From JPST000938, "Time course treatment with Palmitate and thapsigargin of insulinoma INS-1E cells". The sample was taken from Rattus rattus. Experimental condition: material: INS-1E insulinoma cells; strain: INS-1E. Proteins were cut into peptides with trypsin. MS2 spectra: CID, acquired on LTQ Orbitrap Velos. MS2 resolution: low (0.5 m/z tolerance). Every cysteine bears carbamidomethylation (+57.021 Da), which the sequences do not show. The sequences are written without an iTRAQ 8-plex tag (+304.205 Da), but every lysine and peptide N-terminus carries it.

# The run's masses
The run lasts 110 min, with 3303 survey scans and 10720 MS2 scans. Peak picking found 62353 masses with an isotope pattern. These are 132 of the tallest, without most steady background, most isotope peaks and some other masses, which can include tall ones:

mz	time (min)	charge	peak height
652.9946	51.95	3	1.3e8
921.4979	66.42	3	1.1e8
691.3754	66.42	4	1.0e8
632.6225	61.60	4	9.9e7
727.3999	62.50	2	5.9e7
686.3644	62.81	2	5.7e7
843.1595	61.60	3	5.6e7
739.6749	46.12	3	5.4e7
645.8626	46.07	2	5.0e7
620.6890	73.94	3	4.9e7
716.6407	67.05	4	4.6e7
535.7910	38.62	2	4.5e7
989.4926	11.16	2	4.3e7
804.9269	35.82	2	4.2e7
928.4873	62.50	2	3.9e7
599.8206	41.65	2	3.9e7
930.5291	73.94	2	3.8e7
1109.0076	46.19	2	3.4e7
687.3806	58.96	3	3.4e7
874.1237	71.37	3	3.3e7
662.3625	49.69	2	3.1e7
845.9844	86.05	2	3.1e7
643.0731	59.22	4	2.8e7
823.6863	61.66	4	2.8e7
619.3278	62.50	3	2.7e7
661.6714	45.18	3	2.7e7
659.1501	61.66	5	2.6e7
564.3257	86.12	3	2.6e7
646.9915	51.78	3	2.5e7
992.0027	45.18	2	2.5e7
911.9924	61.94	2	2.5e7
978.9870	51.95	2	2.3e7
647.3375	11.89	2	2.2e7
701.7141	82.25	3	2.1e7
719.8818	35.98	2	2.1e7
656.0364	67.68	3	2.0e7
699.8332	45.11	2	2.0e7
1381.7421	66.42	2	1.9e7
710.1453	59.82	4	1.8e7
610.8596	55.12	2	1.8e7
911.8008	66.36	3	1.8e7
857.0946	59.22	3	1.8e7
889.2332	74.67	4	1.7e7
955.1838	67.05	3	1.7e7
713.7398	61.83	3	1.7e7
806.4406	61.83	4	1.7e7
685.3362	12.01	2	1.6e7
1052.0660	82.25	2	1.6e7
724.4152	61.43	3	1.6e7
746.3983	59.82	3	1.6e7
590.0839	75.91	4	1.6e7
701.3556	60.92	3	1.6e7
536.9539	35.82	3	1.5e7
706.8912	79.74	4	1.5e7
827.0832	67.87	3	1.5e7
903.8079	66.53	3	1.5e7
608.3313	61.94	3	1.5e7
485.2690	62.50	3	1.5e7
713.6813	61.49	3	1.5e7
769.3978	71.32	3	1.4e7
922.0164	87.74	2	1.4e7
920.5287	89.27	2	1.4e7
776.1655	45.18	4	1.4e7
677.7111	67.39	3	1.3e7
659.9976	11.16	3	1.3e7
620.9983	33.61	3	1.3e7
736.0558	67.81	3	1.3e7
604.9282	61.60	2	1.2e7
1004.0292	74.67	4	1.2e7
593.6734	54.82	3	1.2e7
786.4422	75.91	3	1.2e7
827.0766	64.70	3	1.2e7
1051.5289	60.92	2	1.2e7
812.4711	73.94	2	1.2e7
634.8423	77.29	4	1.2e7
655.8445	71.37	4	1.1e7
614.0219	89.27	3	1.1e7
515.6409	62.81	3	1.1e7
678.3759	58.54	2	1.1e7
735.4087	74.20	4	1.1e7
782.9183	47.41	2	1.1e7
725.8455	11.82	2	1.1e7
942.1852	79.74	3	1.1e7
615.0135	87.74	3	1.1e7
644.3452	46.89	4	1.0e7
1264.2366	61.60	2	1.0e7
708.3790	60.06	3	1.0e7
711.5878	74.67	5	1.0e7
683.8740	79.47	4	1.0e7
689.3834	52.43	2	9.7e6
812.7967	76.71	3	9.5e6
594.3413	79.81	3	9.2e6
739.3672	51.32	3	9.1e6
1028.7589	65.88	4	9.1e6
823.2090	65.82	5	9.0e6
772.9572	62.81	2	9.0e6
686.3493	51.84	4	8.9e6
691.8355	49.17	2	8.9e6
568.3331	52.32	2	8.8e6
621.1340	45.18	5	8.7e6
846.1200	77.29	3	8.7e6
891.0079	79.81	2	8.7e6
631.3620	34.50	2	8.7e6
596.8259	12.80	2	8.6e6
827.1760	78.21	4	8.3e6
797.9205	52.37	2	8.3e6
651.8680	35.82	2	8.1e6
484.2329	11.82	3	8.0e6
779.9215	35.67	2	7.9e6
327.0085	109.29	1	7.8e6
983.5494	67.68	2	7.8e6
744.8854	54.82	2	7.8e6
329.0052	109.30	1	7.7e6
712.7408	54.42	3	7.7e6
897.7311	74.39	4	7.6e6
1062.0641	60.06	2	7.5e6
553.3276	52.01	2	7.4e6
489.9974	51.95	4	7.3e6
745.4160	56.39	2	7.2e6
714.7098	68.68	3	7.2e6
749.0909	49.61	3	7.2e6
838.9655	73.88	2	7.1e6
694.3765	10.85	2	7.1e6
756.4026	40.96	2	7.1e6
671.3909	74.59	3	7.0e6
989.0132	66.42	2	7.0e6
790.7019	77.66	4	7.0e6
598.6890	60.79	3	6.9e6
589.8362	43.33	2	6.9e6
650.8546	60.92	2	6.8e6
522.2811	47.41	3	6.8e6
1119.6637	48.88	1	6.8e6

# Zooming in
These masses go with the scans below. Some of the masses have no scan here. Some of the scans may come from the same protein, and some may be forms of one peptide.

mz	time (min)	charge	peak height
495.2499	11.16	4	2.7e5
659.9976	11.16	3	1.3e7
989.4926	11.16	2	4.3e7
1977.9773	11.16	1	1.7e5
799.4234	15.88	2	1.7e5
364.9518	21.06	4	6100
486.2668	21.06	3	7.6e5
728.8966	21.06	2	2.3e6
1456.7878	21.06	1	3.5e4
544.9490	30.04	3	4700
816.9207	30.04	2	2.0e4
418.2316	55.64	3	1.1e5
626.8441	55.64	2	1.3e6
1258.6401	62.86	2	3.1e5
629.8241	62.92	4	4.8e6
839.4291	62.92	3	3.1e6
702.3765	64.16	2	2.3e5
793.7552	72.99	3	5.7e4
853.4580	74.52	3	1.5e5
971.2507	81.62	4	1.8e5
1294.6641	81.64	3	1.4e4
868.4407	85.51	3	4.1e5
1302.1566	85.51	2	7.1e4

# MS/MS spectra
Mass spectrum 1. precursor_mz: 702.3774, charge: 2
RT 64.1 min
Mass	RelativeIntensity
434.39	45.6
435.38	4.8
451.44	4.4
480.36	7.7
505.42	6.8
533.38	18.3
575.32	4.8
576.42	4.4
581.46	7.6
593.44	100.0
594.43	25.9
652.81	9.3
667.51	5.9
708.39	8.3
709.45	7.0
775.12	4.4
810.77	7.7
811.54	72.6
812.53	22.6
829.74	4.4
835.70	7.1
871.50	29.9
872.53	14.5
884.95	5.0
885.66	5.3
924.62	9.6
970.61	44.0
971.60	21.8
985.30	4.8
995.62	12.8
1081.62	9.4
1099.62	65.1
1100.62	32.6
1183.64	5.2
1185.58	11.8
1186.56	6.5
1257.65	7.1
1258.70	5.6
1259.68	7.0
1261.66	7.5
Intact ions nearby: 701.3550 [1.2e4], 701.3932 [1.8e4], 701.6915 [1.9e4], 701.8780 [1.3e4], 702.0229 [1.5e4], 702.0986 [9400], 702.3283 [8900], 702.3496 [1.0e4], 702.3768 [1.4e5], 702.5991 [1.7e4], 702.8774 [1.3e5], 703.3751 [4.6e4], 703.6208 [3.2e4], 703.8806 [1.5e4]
Peptide: EVYDIAFSR
Conf.: confident, 99%
Also possible: -
From: DDB1- and CUL4-associated factor 7 (Dcaf7, A6HJZ8, Rattus norvegicus)
Annotation: 480.36 -> y4 | 593.44 -> y5 | 708.39 -> y6 | 871.50 -> y7 | 970.61 -> y8 | 434.39 -> b1 | 533.38 -> b2 | 811.54 -> b4 | 924.62 -> b5 | 995.62 -> b6 | 505.42 -> a2 | 435.38 -> b1 isotope | 594.43 -> y5 isotope | 812.53 -> b4 isotope | 872.53 -> y7 isotope | 971.60 -> y8 isotope

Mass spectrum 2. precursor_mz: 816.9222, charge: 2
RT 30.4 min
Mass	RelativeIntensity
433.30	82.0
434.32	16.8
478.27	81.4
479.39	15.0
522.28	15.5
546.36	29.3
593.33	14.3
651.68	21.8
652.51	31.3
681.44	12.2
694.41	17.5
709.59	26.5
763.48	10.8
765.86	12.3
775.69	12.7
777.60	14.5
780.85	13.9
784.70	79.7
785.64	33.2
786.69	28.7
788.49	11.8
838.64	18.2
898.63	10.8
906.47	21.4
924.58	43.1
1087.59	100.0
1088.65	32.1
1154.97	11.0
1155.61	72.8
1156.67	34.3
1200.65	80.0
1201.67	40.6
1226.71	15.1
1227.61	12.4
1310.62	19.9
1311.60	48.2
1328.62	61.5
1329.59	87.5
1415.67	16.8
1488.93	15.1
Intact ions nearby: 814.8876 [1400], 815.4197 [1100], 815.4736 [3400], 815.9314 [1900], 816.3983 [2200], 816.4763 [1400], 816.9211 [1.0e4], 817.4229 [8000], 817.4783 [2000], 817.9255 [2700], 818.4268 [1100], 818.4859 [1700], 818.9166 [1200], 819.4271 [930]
Peptide: QLYETTDTTTR
Conf.: confident, 99%
Also possible: -
From: Exportin 7 (Xpo7, F1LQM9, Rattus norvegicus)
Annotation: 478.27 -> y4 | 593.33 -> y5 | 694.41 -> y6 | 924.58 -> y8 | 1087.59 -> y9 | 1200.65 -> y10 | 433.30 -> b1 | 546.36 -> b2 | 709.59 -> b3 | 838.64 -> b4 | 1155.61 -> b7 | 906.47 -> y8-H2O | 681.44 -> a3 | 434.32 -> b1 isotope | 479.39 -> y4 isotope | 1088.65 -> y9 isotope | 1156.67 -> b7 isotope | 1201.67 -> y10 isotope

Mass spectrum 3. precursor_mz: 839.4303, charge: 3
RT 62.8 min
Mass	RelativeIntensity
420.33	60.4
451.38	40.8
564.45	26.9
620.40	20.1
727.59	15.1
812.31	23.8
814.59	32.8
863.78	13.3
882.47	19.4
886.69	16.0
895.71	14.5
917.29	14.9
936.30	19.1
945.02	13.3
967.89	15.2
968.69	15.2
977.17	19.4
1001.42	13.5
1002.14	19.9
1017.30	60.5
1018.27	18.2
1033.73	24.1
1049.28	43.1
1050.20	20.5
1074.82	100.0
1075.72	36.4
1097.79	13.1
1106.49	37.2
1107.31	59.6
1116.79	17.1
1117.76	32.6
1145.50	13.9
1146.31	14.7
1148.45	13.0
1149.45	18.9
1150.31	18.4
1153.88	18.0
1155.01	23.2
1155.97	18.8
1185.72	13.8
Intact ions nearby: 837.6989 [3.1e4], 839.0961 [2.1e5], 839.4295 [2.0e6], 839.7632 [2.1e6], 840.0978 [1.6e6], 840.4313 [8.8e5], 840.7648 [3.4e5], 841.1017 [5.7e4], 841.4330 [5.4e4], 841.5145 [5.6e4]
Peptide: DAEM(ox)DRIFSSTESYLK
Conf.: fairly confident, 90%
Also possible: -
From: Nuclear cap-binding protein subunit 1 (Ncbp1, Q56A27, Rattus norvegicus)
Annotation: 451.38 -> y1 | 564.45 -> y2 | 727.59 -> y3 | 814.59 -> y4 | 1049.28 -> y15 2+ | 420.33 -> b1 | 620.40 -> b3 | 882.47 -> b5 | 895.71 -> b13 2+ | 977.17 -> b14 2+ | 1033.73 -> b15 2+ | 886.69 -> b13-H2O 2+

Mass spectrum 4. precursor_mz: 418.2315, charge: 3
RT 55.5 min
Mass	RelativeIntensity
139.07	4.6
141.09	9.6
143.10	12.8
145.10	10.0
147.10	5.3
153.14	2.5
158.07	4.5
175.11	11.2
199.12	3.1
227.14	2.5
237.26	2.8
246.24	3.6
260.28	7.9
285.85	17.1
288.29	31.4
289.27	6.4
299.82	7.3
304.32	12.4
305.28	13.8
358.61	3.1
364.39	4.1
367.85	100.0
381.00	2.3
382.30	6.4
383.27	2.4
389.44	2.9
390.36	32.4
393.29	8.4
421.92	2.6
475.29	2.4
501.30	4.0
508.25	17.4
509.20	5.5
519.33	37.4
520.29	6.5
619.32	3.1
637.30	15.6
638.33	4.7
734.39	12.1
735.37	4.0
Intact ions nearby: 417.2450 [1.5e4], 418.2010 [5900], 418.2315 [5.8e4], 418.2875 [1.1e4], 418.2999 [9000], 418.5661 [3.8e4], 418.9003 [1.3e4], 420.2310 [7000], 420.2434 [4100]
Peptide: LTPEDFAR
Conf.: confident, 99%
Also possible: -
From: Vacuolar protein sorting-associated protein VTA1 homolog (Vta1, A6JP73, Rattus norvegicus)
Annotation: 175.11 -> y1 | 246.24 -> y2 | 393.29 -> y3 | 508.25 -> y4 | 637.30 -> y5 | 734.39 -> y6 | 367.85 -> y6 2+ | 519.33 -> b2 | 158.07 -> y1-NH3 | 619.32 -> y5-H2O | 501.30 -> b2-H2O | 390.36 -> a1 | 509.20 -> y4 isotope | 520.29 -> b2 isotope | 638.33 -> y5 isotope | 735.37 -> y6 isotope

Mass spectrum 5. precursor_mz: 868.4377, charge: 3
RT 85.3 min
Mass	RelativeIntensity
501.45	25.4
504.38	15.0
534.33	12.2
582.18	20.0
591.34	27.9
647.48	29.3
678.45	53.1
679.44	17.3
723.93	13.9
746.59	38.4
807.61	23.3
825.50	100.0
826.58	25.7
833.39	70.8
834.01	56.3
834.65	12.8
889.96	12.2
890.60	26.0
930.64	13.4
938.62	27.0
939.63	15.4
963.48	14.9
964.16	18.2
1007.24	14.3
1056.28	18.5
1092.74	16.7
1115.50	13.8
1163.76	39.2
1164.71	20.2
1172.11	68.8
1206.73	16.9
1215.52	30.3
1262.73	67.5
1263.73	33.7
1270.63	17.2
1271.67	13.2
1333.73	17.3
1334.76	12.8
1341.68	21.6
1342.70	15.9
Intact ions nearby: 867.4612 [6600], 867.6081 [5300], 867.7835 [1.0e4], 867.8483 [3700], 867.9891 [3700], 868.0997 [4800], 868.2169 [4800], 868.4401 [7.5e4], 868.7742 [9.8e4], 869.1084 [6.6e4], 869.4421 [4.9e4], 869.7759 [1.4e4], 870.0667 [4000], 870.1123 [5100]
Peptide: TQIVDCAAVANW(diox)IFSSELSR
Conf.: fairly confident, 90%
Also possible: -
From: Nuclear cap-binding protein subunit 1 (Ncbp1, Q56A27, Rattus norvegicus)
Annotation: 504.38 -> y4 | 591.34 -> y5 | 678.45 -> y6 | 825.50 -> y7 | 938.62 -> y8 | 1270.63 -> y10 | 1341.68 -> y11 | 534.33 -> b2 | 647.48 -> b3 | 746.59 -> b4 | 1092.74 -> b7 | 1163.76 -> b8 | 1262.73 -> b9 | 1333.73 -> b10 | 833.39 -> b12 2+ | 889.96 -> b13 2+ | 963.48 -> b14 2+ | 1007.24 -> b15 2+ | 1115.50 -> b17 2+ | 1215.52 -> b19 2+ | 679.44 -> y6 isotope | 826.58 -> y7 isotope | 939.63 -> y8 isotope | 1164.71 -> b8 isotope | 1263.73 -> b9 isotope | 1271.67 -> y10 isotope | 1334.76 -> b10 isotope | 1342.70 -> y11 isotope

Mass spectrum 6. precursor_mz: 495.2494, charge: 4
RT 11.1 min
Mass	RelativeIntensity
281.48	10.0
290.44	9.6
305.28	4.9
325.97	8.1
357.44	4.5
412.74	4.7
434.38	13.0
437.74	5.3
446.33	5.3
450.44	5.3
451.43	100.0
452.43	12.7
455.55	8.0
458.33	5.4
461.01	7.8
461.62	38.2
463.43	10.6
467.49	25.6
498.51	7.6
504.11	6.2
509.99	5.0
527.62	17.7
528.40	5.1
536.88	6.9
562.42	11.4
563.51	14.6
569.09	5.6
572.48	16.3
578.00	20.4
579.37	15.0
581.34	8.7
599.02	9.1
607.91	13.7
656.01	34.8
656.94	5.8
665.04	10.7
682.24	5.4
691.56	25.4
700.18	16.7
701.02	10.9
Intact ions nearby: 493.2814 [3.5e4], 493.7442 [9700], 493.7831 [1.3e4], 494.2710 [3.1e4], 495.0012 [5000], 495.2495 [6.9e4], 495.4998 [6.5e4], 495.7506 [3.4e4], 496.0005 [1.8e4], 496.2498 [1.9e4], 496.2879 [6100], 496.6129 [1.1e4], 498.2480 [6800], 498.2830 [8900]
Peptide: EM(ox)DQTM(ox)AANAQK
Conf.: confident, 99%
Also possible: -
From: UMP-CMP kinase (Cmpk1, Q4KM73, Rattus norvegicus)
Annotation: 451.43 -> y1 | 579.37 -> y2 | 290.44 -> y2 2+ | 325.97 -> y3 2+ | 527.62 -> y7 2+ | 578.00 -> y8 2+ | 581.34 -> b2 | 536.88 -> b6 2+ | 572.48 -> b7 2+ | 607.91 -> b8 2+ | 665.04 -> b9 2+ | 562.42 -> y2-NH3 | 599.02 -> b8-H2O 2+ | 656.01 -> b9-H2O 2+ | 434.38 -> b1 or y1-NH3 | 563.51 -> b7-H2O 2+ or b2-H2O | 452.43 -> y1 isotope

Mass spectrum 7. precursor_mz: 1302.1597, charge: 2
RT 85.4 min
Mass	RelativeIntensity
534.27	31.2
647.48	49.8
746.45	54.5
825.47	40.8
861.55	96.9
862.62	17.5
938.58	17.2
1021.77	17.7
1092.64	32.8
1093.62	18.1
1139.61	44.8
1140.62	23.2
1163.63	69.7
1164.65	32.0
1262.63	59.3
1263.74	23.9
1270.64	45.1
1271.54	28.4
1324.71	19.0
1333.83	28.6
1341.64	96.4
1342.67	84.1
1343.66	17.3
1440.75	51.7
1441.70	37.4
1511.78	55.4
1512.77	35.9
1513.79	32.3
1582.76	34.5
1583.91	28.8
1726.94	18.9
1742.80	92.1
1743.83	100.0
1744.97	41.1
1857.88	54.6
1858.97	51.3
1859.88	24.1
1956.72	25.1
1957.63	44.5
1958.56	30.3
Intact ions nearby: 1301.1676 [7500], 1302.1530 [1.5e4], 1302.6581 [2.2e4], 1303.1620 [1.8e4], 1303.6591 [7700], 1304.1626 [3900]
The same neutral mass as scan 5, at another charge and at about the same time. Recurring here: that scan's b7, b8, b9, b10, y7, y8, y10 and y11.
Peptide: TQIVDCAAVANW(diox)IFSSELSR
Conf.: fairly confident, 90%
Also possible: -
From: Nuclear cap-binding protein subunit 1 (Ncbp1, Q56A27, Rattus norvegicus)
Annotation: 825.47 -> y7 | 938.58 -> y8 | 1270.64 -> y10 | 1341.64 -> y11 | 1440.75 -> y12 | 1511.78 -> y13 | 1582.76 -> y14 | 1742.80 -> y15 | 1857.88 -> y16 | 534.27 -> b2 | 647.48 -> b3 | 746.45 -> b4 | 861.55 -> b5 | 1092.64 -> b7 | 1163.63 -> b8 | 1262.63 -> b9 | 1333.83 -> b10 | 1139.61 -> y9-NH3 | 1324.71 -> y11-NH3 | 862.62 -> b5 isotope | 1093.62 -> b7 isotope | 1140.62 -> y9-NH3 isotope | 1164.65 -> b8 isotope | 1263.74 -> b9 isotope | 1271.54 -> y10 isotope | 1342.67 -> y11 isotope | 1441.70 -> y12 isotope | 1512.77 -> y13 isotope | 1583.91 -> y14 isotope | 1743.83 -> y15 isotope | 1858.97 -> y16 isotope

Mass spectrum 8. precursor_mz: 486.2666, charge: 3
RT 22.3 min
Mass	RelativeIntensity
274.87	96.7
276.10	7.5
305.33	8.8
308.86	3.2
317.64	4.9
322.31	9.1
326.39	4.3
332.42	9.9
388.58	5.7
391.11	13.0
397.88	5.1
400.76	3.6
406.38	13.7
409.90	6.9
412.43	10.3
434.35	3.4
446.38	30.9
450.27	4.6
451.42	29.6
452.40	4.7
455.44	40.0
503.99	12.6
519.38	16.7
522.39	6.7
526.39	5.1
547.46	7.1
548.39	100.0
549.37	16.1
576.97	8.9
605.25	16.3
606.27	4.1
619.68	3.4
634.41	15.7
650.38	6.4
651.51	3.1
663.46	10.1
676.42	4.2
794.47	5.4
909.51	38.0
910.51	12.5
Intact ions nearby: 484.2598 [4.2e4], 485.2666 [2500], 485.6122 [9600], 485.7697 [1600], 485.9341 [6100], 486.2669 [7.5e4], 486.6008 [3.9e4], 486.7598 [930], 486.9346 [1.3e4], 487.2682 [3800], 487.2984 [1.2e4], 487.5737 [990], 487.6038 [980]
Peptide: TLDCDPK
Conf.: confident, 99%
Also possible: -
From: Glutamine synthetase (Glul, P09606, Rattus norvegicus)
Annotation: 451.42 -> y1 | 548.39 -> y2 | 274.87 -> y2 2+ | 663.46 -> y3 | 332.42 -> y3 2+ | 412.43 -> y4 2+ | 526.39 -> y6 2+ | 406.38 -> b1 | 519.38 -> b2 | 634.41 -> b3 | 794.47 -> b4 | 397.88 -> b4 2+ | 909.51 -> b5 | 455.44 -> b5 2+ | 503.99 -> b6 2+ | 434.35 -> y1-NH3 | 446.38 -> b5-H2O 2+ | 452.40 -> y1 isotope | 549.37 -> y2 isotope | 910.51 -> b5 isotope

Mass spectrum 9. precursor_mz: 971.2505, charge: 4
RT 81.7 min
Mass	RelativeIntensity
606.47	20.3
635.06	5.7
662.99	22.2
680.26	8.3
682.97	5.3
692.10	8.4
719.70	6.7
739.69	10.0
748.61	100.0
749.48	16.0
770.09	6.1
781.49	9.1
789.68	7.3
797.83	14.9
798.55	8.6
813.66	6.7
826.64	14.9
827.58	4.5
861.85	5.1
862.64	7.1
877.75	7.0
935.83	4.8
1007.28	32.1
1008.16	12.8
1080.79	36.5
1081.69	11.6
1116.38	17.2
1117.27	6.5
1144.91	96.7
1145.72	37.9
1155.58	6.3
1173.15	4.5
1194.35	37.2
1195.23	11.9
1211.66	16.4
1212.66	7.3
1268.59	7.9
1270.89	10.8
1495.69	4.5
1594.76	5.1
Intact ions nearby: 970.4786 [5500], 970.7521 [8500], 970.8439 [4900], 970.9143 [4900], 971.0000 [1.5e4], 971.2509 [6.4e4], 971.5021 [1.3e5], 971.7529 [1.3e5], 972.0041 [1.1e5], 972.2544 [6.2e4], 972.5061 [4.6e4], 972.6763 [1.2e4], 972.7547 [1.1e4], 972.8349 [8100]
Peptide: EM(ox)VTGSDDLNLVGAFVCQSTIIPSESKGFR
Conf.: confident, 99%
Also possible: -
From: Similar to RIKEN cDNA 9330182L06 (Predicted), isoform CRA_a (Elapor2, A6K224, Rattus norvegicus)
Annotation: 1211.66 -> y8 | 606.47 -> y8 2+ | 662.99 -> y9 2+ | 719.70 -> y10 2+ | 770.09 -> y11 2+ | 813.66 -> y12 2+ | 877.75 -> y13 2+ | 1007.28 -> y15 2+ | 1080.79 -> y16 2+ | 1116.38 -> y17 2+ | 1144.91 -> y18 2+ | 1194.35 -> y19 2+ | 680.26 -> b3 | 781.49 -> b4 | 1155.58 -> b8 | 1268.59 -> b9 | 692.10 -> b10 2+ | 1495.69 -> b11 | 748.61 -> b11 2+ | 1594.76 -> b12 | 797.83 -> b12 2+ | 826.64 -> b13 2+ | 935.83 -> b15 2+ | 1270.89 -> b21-H2O 2+ | 1212.66 -> y8 isotope

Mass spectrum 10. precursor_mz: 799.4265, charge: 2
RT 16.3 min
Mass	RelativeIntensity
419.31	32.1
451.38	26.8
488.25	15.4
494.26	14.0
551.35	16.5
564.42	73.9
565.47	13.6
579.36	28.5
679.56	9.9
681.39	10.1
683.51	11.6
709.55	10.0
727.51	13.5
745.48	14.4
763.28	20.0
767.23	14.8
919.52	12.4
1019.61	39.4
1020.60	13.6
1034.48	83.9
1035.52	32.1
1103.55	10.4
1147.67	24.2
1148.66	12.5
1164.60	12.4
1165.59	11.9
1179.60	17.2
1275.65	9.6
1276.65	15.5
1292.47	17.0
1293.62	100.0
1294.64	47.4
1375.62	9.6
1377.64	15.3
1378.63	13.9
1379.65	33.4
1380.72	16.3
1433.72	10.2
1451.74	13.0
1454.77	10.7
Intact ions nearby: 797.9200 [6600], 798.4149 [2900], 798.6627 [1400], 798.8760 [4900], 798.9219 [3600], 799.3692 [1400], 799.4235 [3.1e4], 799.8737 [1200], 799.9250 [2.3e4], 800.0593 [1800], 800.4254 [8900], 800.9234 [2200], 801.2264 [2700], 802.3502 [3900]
Peptide: NCPDQDLK
Conf.: confident, 99%
Also possible: -
From: Calcium-dependent secretion activator 1 (Cadps, Q62717, Rattus norvegicus)
Annotation: 451.38 -> y1 | 564.42 -> y2 | 679.56 -> y3 | 1019.61 -> y6 | 1179.60 -> y7 | 419.31 -> b1 | 579.36 -> b2 | 919.52 -> b5 | 1034.48 -> b6 | 1147.67 -> b7 | 551.35 -> a2 | 565.47 -> y2 isotope | 1020.60 -> y6 isotope | 1035.52 -> b6 isotope | 1148.66 -> b7 isotope

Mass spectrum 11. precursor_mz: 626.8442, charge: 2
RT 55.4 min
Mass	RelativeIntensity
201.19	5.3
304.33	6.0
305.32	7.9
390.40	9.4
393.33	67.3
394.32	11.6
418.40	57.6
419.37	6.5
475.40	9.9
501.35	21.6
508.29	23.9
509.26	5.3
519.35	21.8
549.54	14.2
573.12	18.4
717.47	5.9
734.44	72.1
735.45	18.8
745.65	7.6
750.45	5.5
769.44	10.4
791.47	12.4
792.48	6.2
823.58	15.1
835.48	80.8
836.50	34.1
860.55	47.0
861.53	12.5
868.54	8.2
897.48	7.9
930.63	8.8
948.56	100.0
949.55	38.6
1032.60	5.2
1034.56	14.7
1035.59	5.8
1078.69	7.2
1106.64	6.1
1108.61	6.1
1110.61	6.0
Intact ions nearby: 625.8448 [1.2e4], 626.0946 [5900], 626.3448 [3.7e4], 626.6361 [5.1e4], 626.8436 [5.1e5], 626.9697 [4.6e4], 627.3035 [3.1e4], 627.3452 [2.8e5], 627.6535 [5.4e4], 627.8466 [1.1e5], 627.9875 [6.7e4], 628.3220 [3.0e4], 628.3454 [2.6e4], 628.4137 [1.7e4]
Same neutral mass as scan 4, at another charge and at about the same time. Shared peaks include scan 4's b2, y3, y4 and y6.
Peptide: LTPEDFAR
Conf.: confident, 99%
Also possible: -
From: Vacuolar protein sorting-associated protein VTA1 homolog (Vta1, A6JP73, Rattus norvegicus)
Annotation: 393.33 -> y3 | 508.29 -> y4 | 734.44 -> y6 | 835.48 -> y7 | 418.40 -> b1 | 519.35 -> b2 | 745.65 -> b4 | 860.55 -> b5 | 1078.69 -> b7 | 501.35 -> b2-H2O | 390.40 -> a1 | 394.32 -> y3 isotope | 419.37 -> b1 isotope | 509.26 -> y4 isotope | 735.45 -> y6 isotope | 836.50 -> y7 isotope | 861.53 -> b5 isotope

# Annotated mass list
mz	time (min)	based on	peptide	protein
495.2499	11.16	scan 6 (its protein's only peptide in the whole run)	EM(ox)DQTM(ox)AANAQK	Cmpk1 (rests on one peptide)
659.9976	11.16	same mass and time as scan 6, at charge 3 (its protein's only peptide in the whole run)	EM(ox)DQTM(ox)AANAQK	Cmpk1 (rests on one peptide)
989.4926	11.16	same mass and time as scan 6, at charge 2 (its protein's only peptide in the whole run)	EM(ox)DQTM(ox)AANAQK	Cmpk1 (rests on one peptide)
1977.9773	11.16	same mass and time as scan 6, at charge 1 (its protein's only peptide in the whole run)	EM(ox)DQTM(ox)AANAQK	Cmpk1 (rests on one peptide)
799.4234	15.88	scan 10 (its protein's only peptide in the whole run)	NCPDQDLK	Cadps (rests on one peptide)
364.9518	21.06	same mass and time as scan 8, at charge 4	TLDCDPK	Glul
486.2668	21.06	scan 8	TLDCDPK	Glul
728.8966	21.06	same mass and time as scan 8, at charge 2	TLDCDPK	Glul
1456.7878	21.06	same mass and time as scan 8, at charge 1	TLDCDPK	Glul
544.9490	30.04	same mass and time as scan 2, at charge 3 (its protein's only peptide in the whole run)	QLYETTDTTTR	Xpo7 (rests on one peptide)
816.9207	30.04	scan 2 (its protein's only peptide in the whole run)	QLYETTDTTTR	Xpo7 (rests on one peptide)
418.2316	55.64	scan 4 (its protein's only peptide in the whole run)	LTPEDFAR	Vta1 (rests on one peptide)
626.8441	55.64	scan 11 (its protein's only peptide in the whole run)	LTPEDFAR	Vta1 (rests on one peptide)
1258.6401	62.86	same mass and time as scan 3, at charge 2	DAEM(ox)DRIFSSTESYLK	Ncbp1
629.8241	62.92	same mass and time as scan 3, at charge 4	DAEM(ox)DRIFSSTESYLK	Ncbp1
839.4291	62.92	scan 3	DAEM(ox)DRIFSSTESYLK	Ncbp1
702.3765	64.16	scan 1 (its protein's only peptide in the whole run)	EVYDIAFSR	Dcaf7 (rests on one peptide)
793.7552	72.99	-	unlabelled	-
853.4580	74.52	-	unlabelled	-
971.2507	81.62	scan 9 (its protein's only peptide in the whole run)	EM(ox)VTGSDDLNLVGAFVCQSTIIPSESKGFR	Elapor2 (rests on one peptide)
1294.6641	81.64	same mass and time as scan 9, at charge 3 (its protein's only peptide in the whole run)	EM(ox)VTGSDDLNLVGAFVCQSTIIPSESKGFR	Elapor2 (rests on one peptide)
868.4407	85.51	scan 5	TQIVDCAAVANW(diox)IFSSELSR	Ncbp1
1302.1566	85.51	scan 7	TQIVDCAAVANW(diox)IFSSELSR	Ncbp1

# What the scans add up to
- Scans 3, 5 and 7: 2 peptides of Nuclear cap-binding protein subunit 1 (Ncbp1, Q56A27, Rattus norvegicus). These scans cover residues 189-204 and 611-630 of its 790 residues.